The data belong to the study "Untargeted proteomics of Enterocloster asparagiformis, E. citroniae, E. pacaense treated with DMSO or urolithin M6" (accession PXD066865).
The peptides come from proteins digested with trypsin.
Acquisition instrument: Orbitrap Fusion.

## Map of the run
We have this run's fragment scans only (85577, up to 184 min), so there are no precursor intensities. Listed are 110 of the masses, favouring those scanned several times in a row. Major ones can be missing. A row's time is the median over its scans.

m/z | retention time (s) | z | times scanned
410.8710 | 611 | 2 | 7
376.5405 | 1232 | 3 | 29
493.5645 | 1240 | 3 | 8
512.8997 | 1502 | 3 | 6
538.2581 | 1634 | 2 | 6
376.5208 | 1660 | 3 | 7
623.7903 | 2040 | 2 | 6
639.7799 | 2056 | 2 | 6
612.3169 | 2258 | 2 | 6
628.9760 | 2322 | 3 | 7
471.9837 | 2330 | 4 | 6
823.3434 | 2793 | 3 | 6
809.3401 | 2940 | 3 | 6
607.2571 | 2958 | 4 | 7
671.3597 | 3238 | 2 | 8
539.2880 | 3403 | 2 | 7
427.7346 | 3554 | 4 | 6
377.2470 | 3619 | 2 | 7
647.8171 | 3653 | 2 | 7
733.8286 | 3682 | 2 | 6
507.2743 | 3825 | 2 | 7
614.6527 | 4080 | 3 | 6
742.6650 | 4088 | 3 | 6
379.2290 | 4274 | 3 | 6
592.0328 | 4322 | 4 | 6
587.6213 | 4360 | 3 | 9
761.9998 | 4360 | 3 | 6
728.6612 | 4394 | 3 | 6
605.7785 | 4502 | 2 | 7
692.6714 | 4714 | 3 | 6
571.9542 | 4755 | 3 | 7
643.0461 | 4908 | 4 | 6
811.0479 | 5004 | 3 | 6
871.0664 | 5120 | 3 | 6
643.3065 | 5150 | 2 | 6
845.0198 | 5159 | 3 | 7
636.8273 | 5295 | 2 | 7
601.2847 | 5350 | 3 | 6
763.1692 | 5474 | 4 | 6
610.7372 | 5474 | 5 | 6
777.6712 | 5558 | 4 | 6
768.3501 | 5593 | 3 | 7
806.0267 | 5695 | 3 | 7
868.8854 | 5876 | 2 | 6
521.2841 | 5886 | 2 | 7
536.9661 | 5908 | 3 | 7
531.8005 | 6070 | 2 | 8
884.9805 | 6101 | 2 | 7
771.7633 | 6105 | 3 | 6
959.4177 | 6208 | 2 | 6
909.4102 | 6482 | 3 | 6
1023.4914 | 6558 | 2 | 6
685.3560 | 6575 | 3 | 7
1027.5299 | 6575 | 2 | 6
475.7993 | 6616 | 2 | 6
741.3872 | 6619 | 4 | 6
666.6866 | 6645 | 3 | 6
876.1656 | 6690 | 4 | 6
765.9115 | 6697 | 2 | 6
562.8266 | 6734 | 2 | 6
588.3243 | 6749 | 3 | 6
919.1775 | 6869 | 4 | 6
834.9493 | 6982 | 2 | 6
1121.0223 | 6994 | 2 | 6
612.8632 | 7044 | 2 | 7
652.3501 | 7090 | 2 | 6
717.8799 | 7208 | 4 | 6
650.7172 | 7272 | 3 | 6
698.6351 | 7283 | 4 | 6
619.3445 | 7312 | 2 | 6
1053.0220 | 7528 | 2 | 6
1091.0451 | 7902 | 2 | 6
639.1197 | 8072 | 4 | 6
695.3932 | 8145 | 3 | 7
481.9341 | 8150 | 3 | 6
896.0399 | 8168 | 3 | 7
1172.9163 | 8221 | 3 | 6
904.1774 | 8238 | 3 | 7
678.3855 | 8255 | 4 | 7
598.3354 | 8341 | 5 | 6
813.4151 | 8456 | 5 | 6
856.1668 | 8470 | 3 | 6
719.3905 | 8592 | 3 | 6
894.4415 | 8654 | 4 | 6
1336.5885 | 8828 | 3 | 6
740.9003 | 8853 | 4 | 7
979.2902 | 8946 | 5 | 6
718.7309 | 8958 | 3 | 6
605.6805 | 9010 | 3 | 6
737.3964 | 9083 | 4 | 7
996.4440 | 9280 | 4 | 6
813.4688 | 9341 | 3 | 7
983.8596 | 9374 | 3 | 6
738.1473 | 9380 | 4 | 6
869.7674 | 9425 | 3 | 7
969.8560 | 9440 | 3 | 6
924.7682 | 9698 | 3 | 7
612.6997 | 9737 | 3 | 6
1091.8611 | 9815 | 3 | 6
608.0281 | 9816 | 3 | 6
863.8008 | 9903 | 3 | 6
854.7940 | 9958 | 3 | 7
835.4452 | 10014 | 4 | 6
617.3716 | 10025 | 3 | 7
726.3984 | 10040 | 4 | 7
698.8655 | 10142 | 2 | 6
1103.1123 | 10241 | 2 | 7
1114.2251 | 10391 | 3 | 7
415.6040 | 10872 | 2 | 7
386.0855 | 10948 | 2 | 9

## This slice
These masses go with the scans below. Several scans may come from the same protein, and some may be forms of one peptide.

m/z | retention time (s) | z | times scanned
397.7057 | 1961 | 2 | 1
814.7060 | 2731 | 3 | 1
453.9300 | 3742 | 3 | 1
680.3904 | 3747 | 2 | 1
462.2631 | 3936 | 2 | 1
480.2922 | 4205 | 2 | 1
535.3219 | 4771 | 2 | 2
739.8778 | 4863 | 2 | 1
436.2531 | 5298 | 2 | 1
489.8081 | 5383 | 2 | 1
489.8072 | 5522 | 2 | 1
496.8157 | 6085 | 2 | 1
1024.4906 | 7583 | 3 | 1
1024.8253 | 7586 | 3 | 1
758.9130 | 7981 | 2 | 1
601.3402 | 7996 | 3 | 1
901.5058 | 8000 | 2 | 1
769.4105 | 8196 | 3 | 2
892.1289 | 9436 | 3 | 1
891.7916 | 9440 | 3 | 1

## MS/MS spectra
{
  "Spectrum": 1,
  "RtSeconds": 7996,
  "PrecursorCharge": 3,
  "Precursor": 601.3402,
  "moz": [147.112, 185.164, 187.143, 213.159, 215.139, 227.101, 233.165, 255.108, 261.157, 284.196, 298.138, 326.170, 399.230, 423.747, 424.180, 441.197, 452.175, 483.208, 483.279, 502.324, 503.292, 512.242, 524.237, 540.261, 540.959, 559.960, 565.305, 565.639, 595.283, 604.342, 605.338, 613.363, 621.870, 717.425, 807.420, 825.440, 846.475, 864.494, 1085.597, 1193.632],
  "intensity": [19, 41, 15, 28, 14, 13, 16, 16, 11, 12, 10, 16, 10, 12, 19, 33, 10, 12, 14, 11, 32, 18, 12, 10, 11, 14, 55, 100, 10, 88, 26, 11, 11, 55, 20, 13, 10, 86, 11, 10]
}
Hits:
1. VIAPEVDTIFLTTNLR (confidence 99%)
From: Putative pantetheine-phosphate adenylyltransferase (CLOSTASPAR_02789, C0D0K3, [Clostridium] asparagiforme)
Labelled peaks: 503.292 is y4; 604.342 is y5 +T; 717.425 is y6 +L; 864.494 is y7 +F; 213.159 is b2 +VI; 284.196 is b3 +A; 825.440 is b8; 1085.597 is b10 +IF; 846.475 is y7-H2O; 423.747 is y7-H2O 2+; 807.420 is b8-H2O; 185.164 is a2; 187.143 is internal-TI-CO; 215.139 is internal-TI; 227.101 is internal-PE; 233.165 is internal-IF-CO; 261.157 is internal-IF; 298.138 is internal-APE; 326.170 is internal-PEV; 441.197 is internal-PEVD

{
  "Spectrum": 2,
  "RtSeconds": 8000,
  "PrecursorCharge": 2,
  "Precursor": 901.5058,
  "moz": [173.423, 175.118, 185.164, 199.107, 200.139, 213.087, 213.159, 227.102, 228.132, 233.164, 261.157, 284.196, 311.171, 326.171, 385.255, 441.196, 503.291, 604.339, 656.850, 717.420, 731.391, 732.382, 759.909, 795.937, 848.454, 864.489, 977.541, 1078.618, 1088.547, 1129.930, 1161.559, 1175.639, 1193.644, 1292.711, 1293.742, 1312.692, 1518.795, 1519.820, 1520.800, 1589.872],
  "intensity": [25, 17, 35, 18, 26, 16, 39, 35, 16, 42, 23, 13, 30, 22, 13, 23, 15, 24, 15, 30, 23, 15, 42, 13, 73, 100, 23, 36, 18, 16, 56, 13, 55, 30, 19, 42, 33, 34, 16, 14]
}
The same neutral mass as scan 1, at another charge and at about the same time. Shared peaks include that scan's b2, b3, y4, y5, y6 and y7.
Hits:
1. VIAPEVDTIFLTTNLR (confidence 99%)
From: Putative pantetheine-phosphate adenylyltransferase (CLOSTASPAR_02789, C0D0K3, [Clostridium] asparagiforme)
Labelled peaks: 175.118 is y1 +R; 503.291 is y4 +TNL; 604.339 is y5 +T; 717.420 is y6 +L; 864.489 is y7 +F; 1078.618 is y9 +TI; 1193.644 is y10 +D; 1292.711 is y11 +V; 1518.795 is y13 +PE; 759.909 is y13 2+; 213.159 is b2 +VI; 284.196 is b3 +A; 1175.639 is y10-H2O; 185.164 is a2; 199.107 is internal-PE-CO; 200.139 is internal-NL-CO; 227.102 is internal-PE; 228.132 is internal-NL; 233.164 is internal-IF-CO; 261.157 is internal-IF; 326.171 is internal-PEV; 441.196 is internal-PEVD

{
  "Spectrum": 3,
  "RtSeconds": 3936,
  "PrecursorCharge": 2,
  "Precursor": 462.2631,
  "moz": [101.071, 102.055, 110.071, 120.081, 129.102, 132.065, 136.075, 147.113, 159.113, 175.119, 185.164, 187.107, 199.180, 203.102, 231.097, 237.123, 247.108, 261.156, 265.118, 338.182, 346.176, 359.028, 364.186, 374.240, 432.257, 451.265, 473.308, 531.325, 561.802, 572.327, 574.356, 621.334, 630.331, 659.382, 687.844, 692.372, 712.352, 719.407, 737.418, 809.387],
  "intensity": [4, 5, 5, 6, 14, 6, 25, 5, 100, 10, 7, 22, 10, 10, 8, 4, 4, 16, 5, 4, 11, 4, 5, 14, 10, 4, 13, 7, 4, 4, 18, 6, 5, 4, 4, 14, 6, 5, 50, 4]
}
Hits:
1. SVYTVLNK (confidence 98%)
From: Indolepyruvate oxidoreductase subunit IorA (ABID13_003271, A0ABV2G003, Enterocloster citroniae)
Labelled peaks: 147.113 is y1 +K; 261.156 is y2 +N; 374.240 is y3 +L; 473.308 is y4 +V; 574.356 is y5 +T; 737.418 is y6 +Y; 187.107 is b2 +SV; 129.102 is y1-H2O; 719.407 is y6-H2O; 159.113 is a2; 237.123 is internal-YT-CO; 247.108 is internal-YT-H2O; 265.118 is internal-YT; 346.176 is internal-VYT-H2O; 364.186 is internal-VYT; 136.075 is imm. Y

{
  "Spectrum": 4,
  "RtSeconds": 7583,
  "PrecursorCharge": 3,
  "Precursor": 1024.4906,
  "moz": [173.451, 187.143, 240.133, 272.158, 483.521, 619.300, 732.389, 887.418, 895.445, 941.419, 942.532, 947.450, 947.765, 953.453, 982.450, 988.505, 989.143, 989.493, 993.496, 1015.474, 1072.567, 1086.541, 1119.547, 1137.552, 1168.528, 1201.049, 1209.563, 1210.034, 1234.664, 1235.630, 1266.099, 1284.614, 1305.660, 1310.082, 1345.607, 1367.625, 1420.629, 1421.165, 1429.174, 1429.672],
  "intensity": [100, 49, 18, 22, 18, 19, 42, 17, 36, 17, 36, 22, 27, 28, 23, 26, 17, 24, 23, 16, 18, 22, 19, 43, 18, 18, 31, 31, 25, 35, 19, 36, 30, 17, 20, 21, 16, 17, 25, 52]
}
Hits:
1. TIPAASLSC[+58.0055]ASDKDALNAFNQYLNTDAAK (confidence 90%)
From: Molybdate ABC transporter substrate-binding protein (modA, A0ABV1CZ88, Enterocloster hominis)
Labelled peaks: 619.300 is y6; 732.389 is y7 +L; 895.445 is y8 +Y; 1137.552 is y10 +NQ; 1284.614 is y11 +F; 1209.563 is y22 2+; 1266.099 is y23 2+ +L; 1429.174 is y27 2+; 272.158 is y3-NH3; 1119.547 is y10-H2O; 1201.049 is y22-NH3 2+; 1420.629 is y27-NH3 2+; 187.143 is a2; 240.133 is internal-PAA; 1429.672 is y27 2+ 13C

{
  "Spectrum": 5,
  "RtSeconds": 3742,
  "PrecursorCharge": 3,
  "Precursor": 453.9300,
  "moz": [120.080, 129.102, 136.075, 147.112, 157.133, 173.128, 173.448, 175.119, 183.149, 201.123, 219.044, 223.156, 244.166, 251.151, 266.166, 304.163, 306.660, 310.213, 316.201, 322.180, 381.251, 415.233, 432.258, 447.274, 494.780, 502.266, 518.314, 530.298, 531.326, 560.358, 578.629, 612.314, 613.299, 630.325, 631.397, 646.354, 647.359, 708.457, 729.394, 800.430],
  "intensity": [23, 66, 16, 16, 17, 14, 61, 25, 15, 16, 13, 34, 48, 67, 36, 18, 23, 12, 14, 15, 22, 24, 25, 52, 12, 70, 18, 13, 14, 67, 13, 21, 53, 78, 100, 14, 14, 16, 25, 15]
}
Hits:
1. HIPVLAVQSGNPK (confidence 99%)
From: Molybdate ABC transporter substrate-binding protein (modA, A0ABV1CZ88, Enterocloster hominis)
Labelled peaks: 147.112 is y1 +K; 244.166 is y2 +P; 415.233 is y4 +GN; 502.266 is y5 +S; 630.325 is y6 +Q; 729.394 is y7 +V; 800.430 is y8 +A; 251.151 is b2 +HI; 447.274 is b4 +PV; 560.358 is b5 +L; 631.397 is b6 +A; 316.201 is b6 2+; 129.102 is y1-H2O; 612.314 is y6-H2O; 613.299 is y6-NH3; 306.660 is y6-H2O 2+; 223.156 is a2; 310.213 is internal-IPV; 381.251 is internal-PVLA

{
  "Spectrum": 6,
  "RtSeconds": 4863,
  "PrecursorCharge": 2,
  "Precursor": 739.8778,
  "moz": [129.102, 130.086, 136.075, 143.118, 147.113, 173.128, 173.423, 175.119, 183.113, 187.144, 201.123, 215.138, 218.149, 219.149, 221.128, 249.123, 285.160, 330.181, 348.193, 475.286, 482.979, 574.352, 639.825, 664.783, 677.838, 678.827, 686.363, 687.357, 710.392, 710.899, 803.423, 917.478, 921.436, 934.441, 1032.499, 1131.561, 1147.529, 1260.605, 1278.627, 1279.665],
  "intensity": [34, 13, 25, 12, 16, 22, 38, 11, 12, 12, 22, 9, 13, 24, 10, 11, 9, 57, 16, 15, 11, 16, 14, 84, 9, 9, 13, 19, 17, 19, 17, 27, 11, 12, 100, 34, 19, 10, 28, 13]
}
Hits:
1. VTFVDNNDVSAAVK (confidence 99%)
From: Trypsin-like peptidase domain-containing protein (WMQ36_12065, A0ABV1D6V7, Enterocloster hominis)
Labelled peaks: 147.113 is y1 +K; 475.286 is y5; 574.352 is y6 +V; 803.423 is y8 +ND; 917.478 is y9 +N; 1032.499 is y10 +D; 1131.561 is y11 +V; 1278.627 is y12 +F; 639.825 is y12 2+; 201.123 is b2 +VT; 348.193 is b3 +F; 129.102 is y1-H2O; 130.086 is y1-NH3; 1260.605 is y12-H2O; 183.113 is b2-H2O; 330.181 is b3-H2O; 173.128 is a2; 221.128 is internal-TF-CO; 249.123 is internal-TF

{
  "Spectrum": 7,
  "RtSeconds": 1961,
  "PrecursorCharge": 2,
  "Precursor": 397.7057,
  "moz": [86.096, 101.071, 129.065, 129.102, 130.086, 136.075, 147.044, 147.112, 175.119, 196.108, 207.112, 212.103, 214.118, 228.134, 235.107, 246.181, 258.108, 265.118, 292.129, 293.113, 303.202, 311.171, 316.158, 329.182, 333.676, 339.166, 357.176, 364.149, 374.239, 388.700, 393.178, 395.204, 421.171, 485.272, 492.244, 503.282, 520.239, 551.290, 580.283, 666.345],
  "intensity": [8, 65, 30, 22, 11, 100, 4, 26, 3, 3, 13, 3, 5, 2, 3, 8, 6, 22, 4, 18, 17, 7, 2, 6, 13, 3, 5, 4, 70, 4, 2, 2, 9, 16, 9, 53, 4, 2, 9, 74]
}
Hits:
1. GAYEAGVK (confidence 99%)
From: Indolepyruvate oxidoreductase subunit IorA (ABID13_003271, A0ABV2G003, Enterocloster citroniae)
Labelled peaks: 147.112 is y1 +K; 246.181 is y2 +V; 303.202 is y3 +G; 374.239 is y4 +A; 503.282 is y5 +E; 666.345 is y6 +Y; 333.676 is y6 2+; 129.065 is b2 +GA; 292.129 is b3 +Y; 421.171 is b4 +E; 129.102 is y1-H2O; 130.086 is y1-NH3; 485.272 is y5-H2O; 101.071 is a2; 393.178 is a4; 388.700 is precursor-H2O 2+; 207.112 is internal-AY-CO; 228.134 is internal-AGV; 235.107 is internal-AY; 258.108 is internal-EAG; 265.118 is internal-YE-CO; 293.113 is internal-YE; 357.176 is internal-EAGV; 364.149 is internal-AYE; 136.075 is imm. Y

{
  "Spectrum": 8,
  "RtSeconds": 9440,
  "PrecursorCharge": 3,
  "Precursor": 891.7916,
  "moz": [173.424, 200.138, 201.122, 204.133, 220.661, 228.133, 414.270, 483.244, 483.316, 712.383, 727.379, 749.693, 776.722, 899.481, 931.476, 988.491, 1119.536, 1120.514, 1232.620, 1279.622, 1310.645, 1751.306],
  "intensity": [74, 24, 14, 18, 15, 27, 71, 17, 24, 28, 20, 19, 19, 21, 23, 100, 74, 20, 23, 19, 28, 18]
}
Hits:
1. NITGLADLTGDGVTLIMGDVDSTPIGK (confidence 90%)
From: a variant or close relative of Molybdate ABC transporter substrate-binding protein (modA, A0ABV1CZ88, Enterocloster hominis)
Labelled peaks: 204.133 is y2 +GK; 414.270 is y4 +PI; 931.476 is y9; 988.491 is y10 +G; 1119.536 is y11 +M; 1232.620 is y12 +I; 228.133 is b2 +NI; 899.481 is b9; 1310.645 is b14-H2O; 200.138 is a2; 201.122 is internal-VT

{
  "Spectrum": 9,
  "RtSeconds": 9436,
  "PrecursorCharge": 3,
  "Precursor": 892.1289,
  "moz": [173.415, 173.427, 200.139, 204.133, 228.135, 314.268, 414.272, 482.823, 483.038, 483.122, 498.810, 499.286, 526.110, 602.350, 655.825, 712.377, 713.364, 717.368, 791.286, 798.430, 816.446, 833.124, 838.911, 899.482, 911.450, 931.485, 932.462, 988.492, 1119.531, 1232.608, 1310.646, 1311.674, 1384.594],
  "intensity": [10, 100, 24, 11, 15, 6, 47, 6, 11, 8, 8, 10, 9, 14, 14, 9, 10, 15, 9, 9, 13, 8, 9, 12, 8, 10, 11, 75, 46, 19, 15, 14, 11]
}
Hits:
1. NITGLADLTGDGVTLIMGDVDSTPIGK isolated at M+1 (confidence 99%)
From: a variant or close relative of Molybdate ABC transporter substrate-binding protein (modA, A0ABV1CZ88, Enterocloster hominis)
Labelled peaks: 204.133 is y2 +GK; 414.272 is y4 +PI; 602.350 is y6 +ST; 717.368 is y7 +D; 816.446 is y8 +V; 931.485 is y9 +D; 988.492 is y10 +G; 1119.531 is y11 +M; 1232.608 is y12 +I; 228.135 is b2 +NI; 499.286 is b5 +TGL; 798.430 is b8 +ADL; 899.482 is b9 +T; 1310.646 is b14-H2O; 200.139 is a2

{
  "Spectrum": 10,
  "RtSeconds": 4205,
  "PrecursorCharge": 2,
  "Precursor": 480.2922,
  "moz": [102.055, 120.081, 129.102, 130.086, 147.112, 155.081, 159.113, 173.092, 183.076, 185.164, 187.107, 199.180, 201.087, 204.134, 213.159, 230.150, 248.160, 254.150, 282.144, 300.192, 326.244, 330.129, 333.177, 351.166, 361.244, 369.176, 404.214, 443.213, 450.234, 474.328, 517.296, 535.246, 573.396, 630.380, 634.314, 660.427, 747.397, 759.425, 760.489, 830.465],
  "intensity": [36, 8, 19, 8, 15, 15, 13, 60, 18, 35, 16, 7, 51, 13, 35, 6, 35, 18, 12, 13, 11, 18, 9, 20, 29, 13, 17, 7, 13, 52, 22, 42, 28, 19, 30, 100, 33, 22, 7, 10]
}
Hits:
1. EAVSVIITK (confidence 99%)
From: Indolepyruvate oxidoreductase subunit IorA (ABID13_003271, A0ABV2G003, Enterocloster citroniae)
Labelled peaks: 147.112 is y1 +K; 248.160 is y2 +T; 361.244 is y3 +I; 474.328 is y4 +I; 573.396 is y5 +V; 660.427 is y6 +S; 201.087 is b2 +EA; 129.102 is y1-H2O; 130.086 is y1-NH3; 230.150 is y2-H2O; 183.076 is b2-H2O; 282.144 is b3-H2O; 369.176 is b4-H2O; 102.055 is a1; 173.092 is a2; 159.113 is internal-VS-CO; 185.164 is internal-VI-CO; 187.107 is internal-VS; 213.159 is internal-VI; 300.192 is internal-SVI; 326.244 is internal-VII

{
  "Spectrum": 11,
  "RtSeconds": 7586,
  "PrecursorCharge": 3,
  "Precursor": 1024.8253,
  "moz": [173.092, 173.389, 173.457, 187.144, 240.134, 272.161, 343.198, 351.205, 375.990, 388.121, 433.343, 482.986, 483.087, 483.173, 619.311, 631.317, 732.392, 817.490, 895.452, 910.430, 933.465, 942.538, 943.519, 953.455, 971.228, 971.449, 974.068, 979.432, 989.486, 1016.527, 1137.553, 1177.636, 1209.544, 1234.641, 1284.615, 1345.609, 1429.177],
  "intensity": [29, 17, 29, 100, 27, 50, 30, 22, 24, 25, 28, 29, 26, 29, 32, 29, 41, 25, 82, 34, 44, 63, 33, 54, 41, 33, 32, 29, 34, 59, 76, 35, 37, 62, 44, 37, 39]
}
Hits:
1. TIPAASLSC[+58.0055]ASDKDALNAFNQYLNTDAAK isolated at M+1 (confidence 90%)
From: Molybdate ABC transporter substrate-binding protein (modA, A0ABV1CZ88, Enterocloster hominis)
Labelled peaks: 619.311 is y6; 732.392 is y7 +L; 895.452 is y8 +Y; 1137.553 is y10 +NQ; 1284.615 is y11 +F; 1209.544 is y22 2+; 1429.177 is y27 2+; 272.161 is y3-NH3; 187.144 is a2; 240.134 is internal-PAA; 343.198 is internal-AASL

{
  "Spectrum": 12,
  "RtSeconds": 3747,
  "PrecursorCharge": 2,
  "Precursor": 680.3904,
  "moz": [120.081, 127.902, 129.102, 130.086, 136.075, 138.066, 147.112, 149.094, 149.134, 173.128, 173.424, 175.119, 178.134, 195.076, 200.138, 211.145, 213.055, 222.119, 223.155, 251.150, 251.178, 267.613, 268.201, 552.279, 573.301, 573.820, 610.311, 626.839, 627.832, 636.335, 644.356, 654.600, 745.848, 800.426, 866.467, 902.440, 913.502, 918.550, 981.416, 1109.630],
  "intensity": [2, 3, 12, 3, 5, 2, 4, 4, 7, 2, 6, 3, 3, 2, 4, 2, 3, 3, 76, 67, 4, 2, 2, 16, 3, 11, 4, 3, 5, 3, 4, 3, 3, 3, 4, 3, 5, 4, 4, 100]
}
Same neutral mass as scan 5, in a different charge state and at about the same time. Shared peaks include that scan's b2, y1 and y8.
Hits:
1. HIPVLAVQSGNPK (confidence 90%)
From: Molybdate ABC transporter substrate-binding protein (modA, A0ABV1CZ88, Enterocloster hominis)
Labelled peaks: 147.112 is y1 +K; 800.426 is y8; 913.502 is y9 +L; 1109.630 is y11 +PV; 251.150 is b2 +HI; 129.102 is y1-H2O; 130.086 is y1-NH3; 223.155 is a2; 211.145 is internal-IP

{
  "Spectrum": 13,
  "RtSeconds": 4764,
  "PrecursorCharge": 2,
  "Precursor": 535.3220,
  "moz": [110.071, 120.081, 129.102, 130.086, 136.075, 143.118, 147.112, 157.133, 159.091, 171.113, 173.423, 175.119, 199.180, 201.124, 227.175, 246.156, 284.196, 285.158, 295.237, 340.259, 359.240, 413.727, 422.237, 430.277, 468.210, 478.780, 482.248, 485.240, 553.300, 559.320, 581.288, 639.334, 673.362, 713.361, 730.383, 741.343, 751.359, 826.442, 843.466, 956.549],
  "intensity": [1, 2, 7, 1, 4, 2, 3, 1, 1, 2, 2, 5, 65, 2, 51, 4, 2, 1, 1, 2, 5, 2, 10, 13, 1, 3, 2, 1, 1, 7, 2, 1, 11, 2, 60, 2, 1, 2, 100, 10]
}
Hits:
1. ILLGNEAIAR (confidence 99%)
From: Indolepyruvate oxidoreductase subunit IorA (ABID13_003271, A0ABV2G003, Enterocloster citroniae)
Labelled peaks: 175.119 is y1 +R; 246.156 is y2 +A; 359.240 is y3 +I; 430.277 is y4 +A; 559.320 is y5 +E; 673.362 is y6 +N; 730.383 is y7 +G; 843.466 is y8 +L; 422.237 is y8 2+; 956.549 is y9 +L; 478.780 is y9 2+; 227.175 is b2 +IL; 340.259 is b3 +L; 713.361 is y7-NH3; 826.442 is y8-NH3; 413.727 is y8-NH3 2+; 199.180 is a2; 143.118 is internal-LG-CO; 171.113 is internal-LG; 284.196 is internal-LLG

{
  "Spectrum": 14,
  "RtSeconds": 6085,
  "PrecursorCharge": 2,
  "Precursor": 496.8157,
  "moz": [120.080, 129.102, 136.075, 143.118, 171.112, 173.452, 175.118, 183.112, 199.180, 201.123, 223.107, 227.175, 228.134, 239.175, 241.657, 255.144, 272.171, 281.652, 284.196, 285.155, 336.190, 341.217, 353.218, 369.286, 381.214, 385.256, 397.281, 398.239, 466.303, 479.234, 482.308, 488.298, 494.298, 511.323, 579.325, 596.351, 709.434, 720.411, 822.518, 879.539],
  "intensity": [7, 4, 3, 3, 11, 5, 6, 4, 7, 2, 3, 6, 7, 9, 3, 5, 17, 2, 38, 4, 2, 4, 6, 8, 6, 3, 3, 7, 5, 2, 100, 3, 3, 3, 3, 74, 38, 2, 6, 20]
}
Hits:
1. LGLLNPLPR (confidence 99%)
From: a variant or close relative of Indolepyruvate oxidoreductase subunit IorA (ABID13_003271, A0ABV2G003, Enterocloster citroniae)
Labelled peaks: 175.118 is y1 +R; 272.171 is y2 +P; 385.256 is y3 +L; 482.308 is y4 +P; 241.657 is y4 2+; 596.351 is y5 +N; 709.434 is y6 +L; 822.518 is y7 +L; 879.539 is y8 +G; 171.112 is b2 +LG; 284.196 is b3 +L; 397.281 is b4 +L; 511.323 is b5 +N; 255.144 is y2-NH3; 579.325 is y5-NH3; 494.298 is b5-NH3; 143.118 is a2; 369.286 is a4; 488.298 is precursor-NH3 2+; 199.180 is internal-LL-CO; 227.175 is internal-LL; 228.134 is internal-LN; 341.217 is internal-LLN; 398.239 is internal-GLLN

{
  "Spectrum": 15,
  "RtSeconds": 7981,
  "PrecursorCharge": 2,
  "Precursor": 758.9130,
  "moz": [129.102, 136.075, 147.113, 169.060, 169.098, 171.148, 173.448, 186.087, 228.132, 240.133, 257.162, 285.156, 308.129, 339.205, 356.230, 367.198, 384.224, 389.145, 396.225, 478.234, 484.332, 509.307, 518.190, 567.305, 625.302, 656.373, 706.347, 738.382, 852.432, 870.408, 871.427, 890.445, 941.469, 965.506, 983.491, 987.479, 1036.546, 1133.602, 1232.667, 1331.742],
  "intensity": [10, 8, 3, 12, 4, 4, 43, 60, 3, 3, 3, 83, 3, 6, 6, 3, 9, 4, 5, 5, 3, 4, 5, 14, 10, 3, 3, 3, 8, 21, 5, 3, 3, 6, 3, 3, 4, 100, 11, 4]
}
Hits:
1. GQVVPAINIFGLC[+58.0055]K (confidence 90%)
From: Indolepyruvate oxidoreductase subunit IorA (ABID13_003271, A0ABV2G003, Enterocloster citroniae)
Labelled peaks: 147.113 is y1 +K; 308.129 is y2 +C[+58.0055]; 478.234 is y4 +GL; 625.302 is y5 +F; 738.382 is y6 +I; 852.432 is y7 +N; 965.506 is y8 +I; 1036.546 is y9 +A; 1133.602 is y10 +P; 567.305 is y10 2+; 1232.667 is y11 +V; 1331.742 is y12 +V; 186.087 is b2 +GQ; 285.156 is b3 +V; 384.224 is b4 +V; 129.102 is y1-H2O; 169.060 is b2-NH3; 367.198 is b4-NH3; 257.162 is a3; 356.230 is a4; 169.098 is internal-PA; 228.132 is internal-QV; 396.225 is internal-PAIN; 509.307 is internal-PAINI; 656.373 is internal-PAINIF

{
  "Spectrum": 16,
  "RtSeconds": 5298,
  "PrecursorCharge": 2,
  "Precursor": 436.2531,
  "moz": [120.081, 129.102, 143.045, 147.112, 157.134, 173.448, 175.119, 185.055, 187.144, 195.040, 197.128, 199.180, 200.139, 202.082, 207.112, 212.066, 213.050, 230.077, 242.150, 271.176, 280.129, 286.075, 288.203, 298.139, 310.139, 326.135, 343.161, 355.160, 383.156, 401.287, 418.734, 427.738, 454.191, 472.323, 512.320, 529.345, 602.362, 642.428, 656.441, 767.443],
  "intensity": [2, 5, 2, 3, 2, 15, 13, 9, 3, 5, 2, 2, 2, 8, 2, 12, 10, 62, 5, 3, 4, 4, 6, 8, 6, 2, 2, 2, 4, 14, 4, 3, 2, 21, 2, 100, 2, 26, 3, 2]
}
Hits:
1. NDIQILR (confidence 65%)
Labelled peaks: 175.119 is y1 +R; 288.203 is y2 +L; 401.287 is y3 +I; 529.345 is y4 +Q; 642.428 is y5 +I; 230.077 is b2 +ND; 343.161 is b3 +I; 271.176 is y2-NH3; 512.320 is y4-NH3; 212.066 is b2-H2O; 213.050 is b2-NH3; 326.135 is b3-NH3; 454.191 is b4-NH3; 202.082 is a2; 427.738 is precursor-NH3 2+; 242.150 is internal-IQ

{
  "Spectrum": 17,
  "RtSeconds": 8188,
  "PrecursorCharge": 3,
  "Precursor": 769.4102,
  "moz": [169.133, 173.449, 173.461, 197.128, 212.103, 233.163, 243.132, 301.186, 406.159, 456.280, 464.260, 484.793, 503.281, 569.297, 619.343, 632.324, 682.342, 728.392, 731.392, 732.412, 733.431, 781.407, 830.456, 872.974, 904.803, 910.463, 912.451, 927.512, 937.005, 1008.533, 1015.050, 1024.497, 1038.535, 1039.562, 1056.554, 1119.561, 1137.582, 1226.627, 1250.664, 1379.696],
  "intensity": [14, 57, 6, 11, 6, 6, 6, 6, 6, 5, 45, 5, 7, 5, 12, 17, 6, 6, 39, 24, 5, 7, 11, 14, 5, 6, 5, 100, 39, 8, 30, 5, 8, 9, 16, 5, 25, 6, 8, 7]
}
Hits:
1. VDKLYIFEELEPVVEEQVK (confidence 99%)
From: Indolepyruvate oxidoreductase subunit IorA (ABID13_003271, A0ABV2G003, Enterocloster citroniae)
Labelled peaks: 503.281 is y4; 632.324 is y5 +E; 731.392 is y6 +V; 830.456 is y7 +V; 927.512 is y8 +P; 464.260 is y8 2+; 1056.554 is y9 +E; 456.280 is b4; 619.343 is b5 +Y; 1008.533 is b8 +IFE; 1137.582 is b9 +E; 569.297 is b9 2+; 1250.664 is b10 +L; 1379.696 is b11 +E; 1038.535 is y9-H2O; 1119.561 is b9-H2O; 169.133 is internal-PV-CO; 197.128 is internal-PV; 243.132 is internal-EL; 406.159 is internal-FEE; 682.342 is internal-PVVEEQ

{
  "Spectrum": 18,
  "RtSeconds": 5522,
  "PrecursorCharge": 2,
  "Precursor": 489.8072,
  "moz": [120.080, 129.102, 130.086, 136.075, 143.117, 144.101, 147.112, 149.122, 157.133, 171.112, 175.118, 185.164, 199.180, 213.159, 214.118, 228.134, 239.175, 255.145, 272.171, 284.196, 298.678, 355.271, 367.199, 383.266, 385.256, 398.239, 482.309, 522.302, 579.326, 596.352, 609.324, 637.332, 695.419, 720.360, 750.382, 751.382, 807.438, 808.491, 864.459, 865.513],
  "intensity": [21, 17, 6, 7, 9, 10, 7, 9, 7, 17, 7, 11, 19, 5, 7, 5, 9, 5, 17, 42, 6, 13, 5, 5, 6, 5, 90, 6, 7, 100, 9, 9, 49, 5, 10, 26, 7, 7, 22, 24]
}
Hits:
1. LGIVNPLPR (confidence 70%)
2. LGLVNPLPR (confidence 30%)
The I/L forms fit the peaks equally well.
From: Indolepyruvate oxidoreductase subunit IorA (ABID13_003271, A0ABV2G003, Enterocloster citroniae)
Labelled peaks (first sequence): 175.118 is y1 +R; 272.171 is y2 +P; 385.256 is y3 +L; 482.309 is y4 +P; 596.352 is y5 +N; 298.678 is y5 2+; 695.419 is y6 +V; 865.513 is y8 +GI; 171.112 is b2 +LG; 284.196 is b3 +I; 383.266 is b4 +V; 255.145 is y2-NH3; 579.326 is y5-NH3; 143.117 is a2; 355.271 is a4; 185.164 is internal-IV-CO; 213.159 is internal-IV; 214.118 is internal-VN

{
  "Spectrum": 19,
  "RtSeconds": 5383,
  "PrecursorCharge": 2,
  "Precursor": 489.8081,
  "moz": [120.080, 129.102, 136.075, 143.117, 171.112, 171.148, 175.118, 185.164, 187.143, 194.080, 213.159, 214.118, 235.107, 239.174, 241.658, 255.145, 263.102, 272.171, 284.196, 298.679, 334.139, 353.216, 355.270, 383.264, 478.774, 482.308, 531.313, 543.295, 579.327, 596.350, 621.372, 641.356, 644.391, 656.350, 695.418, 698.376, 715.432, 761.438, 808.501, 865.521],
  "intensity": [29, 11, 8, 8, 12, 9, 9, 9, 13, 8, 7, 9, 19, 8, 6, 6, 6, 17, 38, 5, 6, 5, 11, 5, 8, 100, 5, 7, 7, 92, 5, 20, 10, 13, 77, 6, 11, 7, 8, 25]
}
Hits:
1. LGIVNPLPR (confidence 70%)
2. LGLVNPLPR (confidence 30%)
The I/L forms fit the peaks equally well.
From: Indolepyruvate oxidoreductase subunit IorA (ABID13_003271, A0ABV2G003, Enterocloster citroniae)
Labelled peaks (first sequence): 175.118 is y1 +R; 272.171 is y2 +P; 482.308 is y4 +PL; 241.658 is y4 2+; 596.350 is y5 +N; 298.679 is y5 2+; 695.418 is y6 +V; 808.501 is y7 +I; 865.521 is y8 +G; 171.112 is b2 +LG; 284.196 is b3 +I; 383.264 is b4 +V; 255.145 is y2-NH3; 579.327 is y5-NH3; 143.117 is a2; 355.270 is a4; 185.164 is internal-IV-CO; 213.159 is internal-IV; 214.118 is internal-VN

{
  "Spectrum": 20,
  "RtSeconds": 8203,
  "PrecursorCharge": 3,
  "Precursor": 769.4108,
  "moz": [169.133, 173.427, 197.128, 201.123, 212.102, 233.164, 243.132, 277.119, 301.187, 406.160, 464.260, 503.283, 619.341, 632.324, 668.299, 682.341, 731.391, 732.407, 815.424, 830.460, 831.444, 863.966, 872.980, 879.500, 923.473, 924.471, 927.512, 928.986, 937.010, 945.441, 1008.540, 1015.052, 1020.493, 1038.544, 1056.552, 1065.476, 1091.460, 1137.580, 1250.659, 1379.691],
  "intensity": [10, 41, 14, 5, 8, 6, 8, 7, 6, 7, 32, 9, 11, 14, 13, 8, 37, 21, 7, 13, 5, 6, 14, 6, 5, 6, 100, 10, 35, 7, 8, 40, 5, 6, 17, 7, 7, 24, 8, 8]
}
Same precursor as scan 17 and at about the same time. Recurring here: scan 17's b11, y4, y5, y6, y7, y8, y8 2+ and y9.
Hits:
1. VDKLYIFEELEPVVEEQVK (confidence 99%)
From: Indolepyruvate oxidoreductase subunit IorA (ABID13_003271, A0ABV2G003, Enterocloster citroniae)
Labelled peaks: 503.283 is y4; 632.324 is y5 +E; 731.391 is y6 +V; 830.460 is y7 +V; 927.512 is y8 +P; 464.260 is y8 2+; 1056.552 is y9 +E; 619.341 is b5; 879.500 is b7 +IF; 1008.540 is b8 +E; 1137.580 is b9 +E; 1250.659 is b10 +L; 1379.691 is b11 +E; 1038.544 is y9-H2O; 169.133 is internal-PV-CO; 197.128 is internal-PV; 243.132 is internal-EL; 277.119 is internal-FE; 406.160 is internal-FEE; 682.341 is internal-PVVEEQ

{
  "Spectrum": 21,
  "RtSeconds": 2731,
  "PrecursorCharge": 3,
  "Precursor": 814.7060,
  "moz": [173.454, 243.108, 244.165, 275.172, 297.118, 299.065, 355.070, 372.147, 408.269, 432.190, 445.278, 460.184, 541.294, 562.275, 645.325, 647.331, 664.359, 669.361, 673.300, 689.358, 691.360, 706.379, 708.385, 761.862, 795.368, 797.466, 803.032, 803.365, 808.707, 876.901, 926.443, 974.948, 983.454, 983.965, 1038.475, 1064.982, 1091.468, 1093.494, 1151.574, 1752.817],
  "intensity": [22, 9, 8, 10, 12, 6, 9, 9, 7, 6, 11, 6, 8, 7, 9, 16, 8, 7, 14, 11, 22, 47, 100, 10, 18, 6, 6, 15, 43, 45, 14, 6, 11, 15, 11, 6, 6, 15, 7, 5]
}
Hits:
1. QQGYNVYSQQSGNSGSGGNREPK (confidence 90%)
From: Trypsin-like peptidase domain-containing protein (WMQ36_12065, A0ABV1D6V7, Enterocloster hominis)
Labelled peaks: 244.165 is y2 +PK; 795.368 is y16 2+; 1752.817 is y17 +Y; 876.901 is y17 2+; 926.443 is y18 2+ +V; 983.454 is y19 2+ +N; 1064.982 is y20 2+ +Y; 1093.494 is y21 2+ +G; 974.948 is y19-NH3 2+; 297.118 is b3-NH3; 460.184 is b4-NH3; 673.300 is b6-NH3; 1091.468 is b21-NH3 2+; 808.707 is precursor-H2O 3+; 983.965 is y19 2+ 13C

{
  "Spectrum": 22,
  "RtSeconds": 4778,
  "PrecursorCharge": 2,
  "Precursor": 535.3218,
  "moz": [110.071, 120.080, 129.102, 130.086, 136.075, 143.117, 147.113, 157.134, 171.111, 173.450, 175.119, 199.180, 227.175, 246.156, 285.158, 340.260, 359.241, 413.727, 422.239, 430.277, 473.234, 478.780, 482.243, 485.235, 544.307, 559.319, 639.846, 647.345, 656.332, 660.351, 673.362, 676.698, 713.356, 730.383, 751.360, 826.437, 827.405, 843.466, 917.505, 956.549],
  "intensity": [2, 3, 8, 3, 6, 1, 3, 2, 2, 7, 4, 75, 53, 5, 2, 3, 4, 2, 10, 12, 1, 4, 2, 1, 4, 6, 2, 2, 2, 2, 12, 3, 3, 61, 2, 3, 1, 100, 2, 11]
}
The same precursor as scan 13 and at about the same time. Recurring here: scan 13's y4, y5, y6, y7, y8, y8 2+, y9 and y9 2+.
Hits:
1. ILLGNEAIAR (confidence 99%)
From: Indolepyruvate oxidoreductase subunit IorA (ABID13_003271, A0ABV2G003, Enterocloster citroniae)
Labelled peaks: 175.119 is y1 +R; 246.156 is y2 +A; 359.241 is y3 +I; 430.277 is y4 +A; 559.319 is y5 +E; 673.362 is y6 +N; 730.383 is y7 +G; 843.466 is y8 +L; 422.239 is y8 2+; 956.549 is y9 +L; 478.780 is y9 2+; 227.175 is b2 +IL; 340.260 is b3 +L; 656.332 is y6-NH3; 713.356 is y7-NH3; 826.437 is y8-NH3; 413.727 is y8-NH3 2+; 199.180 is a2; 143.117 is internal-LG-CO; 171.111 is internal-LG; 285.158 is internal-LGN

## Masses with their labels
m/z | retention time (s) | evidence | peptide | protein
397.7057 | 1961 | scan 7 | GAYEAGVK | Indolepyruvate oxidoreductase subunit IorA (A0ABV2G003)
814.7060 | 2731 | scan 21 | QQGYNVYSQQSGNSGSGGNREPK | Trypsin-like peptidase domain-containing protein (A0ABV1D6V7)
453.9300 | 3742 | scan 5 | HIPVLAVQSGNPK | modA
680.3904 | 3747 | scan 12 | HIPVLAVQSGNPK | modA
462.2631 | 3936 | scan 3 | SVYTVLNK | Indolepyruvate oxidoreductase subunit IorA (A0ABV2G003)
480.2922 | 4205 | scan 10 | EAVSVIITK | Indolepyruvate oxidoreductase subunit IorA (A0ABV2G003)
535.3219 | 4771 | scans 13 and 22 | ILLGNEAIAR | Indolepyruvate oxidoreductase subunit IorA (A0ABV2G003)
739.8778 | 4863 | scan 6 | VTFVDNNDVSAAVK | Trypsin-like peptidase domain-containing protein (A0ABV1D6V7)
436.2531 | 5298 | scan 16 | NDIQILR (uncertain) | -
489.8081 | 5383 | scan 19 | LGIVNPLPR (I or L uncertain) | Indolepyruvate oxidoreductase subunit IorA (A0ABV2G003)
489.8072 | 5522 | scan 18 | LGIVNPLPR (I or L uncertain) | Indolepyruvate oxidoreductase subunit IorA (A0ABV2G003)
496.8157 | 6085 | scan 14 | LGLLNPLPR | a variant or close relative of Indolepyruvate oxidoreductase subunit IorA (A0ABV2G003)
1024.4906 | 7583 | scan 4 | TIPAASLSC[+58.0055]ASDKDALNAFNQYLNTDAAK | modA
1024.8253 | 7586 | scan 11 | TIPAASLSC[+58.0055]ASDKDALNAFNQYLNTDAAK isolated at M+1 | modA
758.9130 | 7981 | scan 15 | GQVVPAINIFGLC[+58.0055]K | Indolepyruvate oxidoreductase subunit IorA (A0ABV2G003)
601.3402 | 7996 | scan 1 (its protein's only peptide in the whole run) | VIAPEVDTIFLTTNLR | Putative pantetheine-phosphate adenylyltransferase (C0D0K3) (rests on one peptide)
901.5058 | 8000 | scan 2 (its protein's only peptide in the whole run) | VIAPEVDTIFLTTNLR | Putative pantetheine-phosphate adenylyltransferase (C0D0K3) (rests on one peptide)
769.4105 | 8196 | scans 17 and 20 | VDKLYIFEELEPVVEEQVK | Indolepyruvate oxidoreductase subunit IorA (A0ABV2G003)
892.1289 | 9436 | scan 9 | NITGLADLTGDGVTLIMGDVDSTPIGK isolated at M+1 | a variant or close relative of modA
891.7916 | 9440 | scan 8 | NITGLADLTGDGVTLIMGDVDSTPIGK | a variant or close relative of modA

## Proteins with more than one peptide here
- Scans 3, 7, 10, 13, 14, 15, 17, 18, 19, 20 and 22: 8 peptides of Indolepyruvate oxidoreductase subunit IorA (ABID13_003271, A0ABV2G003, Enterocloster citroniae) or of its close relatives.
- Scans 4, 5, 8, 9, 11 and 12: 3 peptides of Molybdate ABC transporter substrate-binding protein (modA, A0ABV1CZ88, Enterocloster hominis) or of its close relatives.
- Scans 6 and 21: 2 peptides of Trypsin-like peptidase domain-containing protein (WMQ36_12065, A0ABV1D6V7, Enterocloster hominis). These scans cover residues 56-78 and 225-238 of its 487 residues.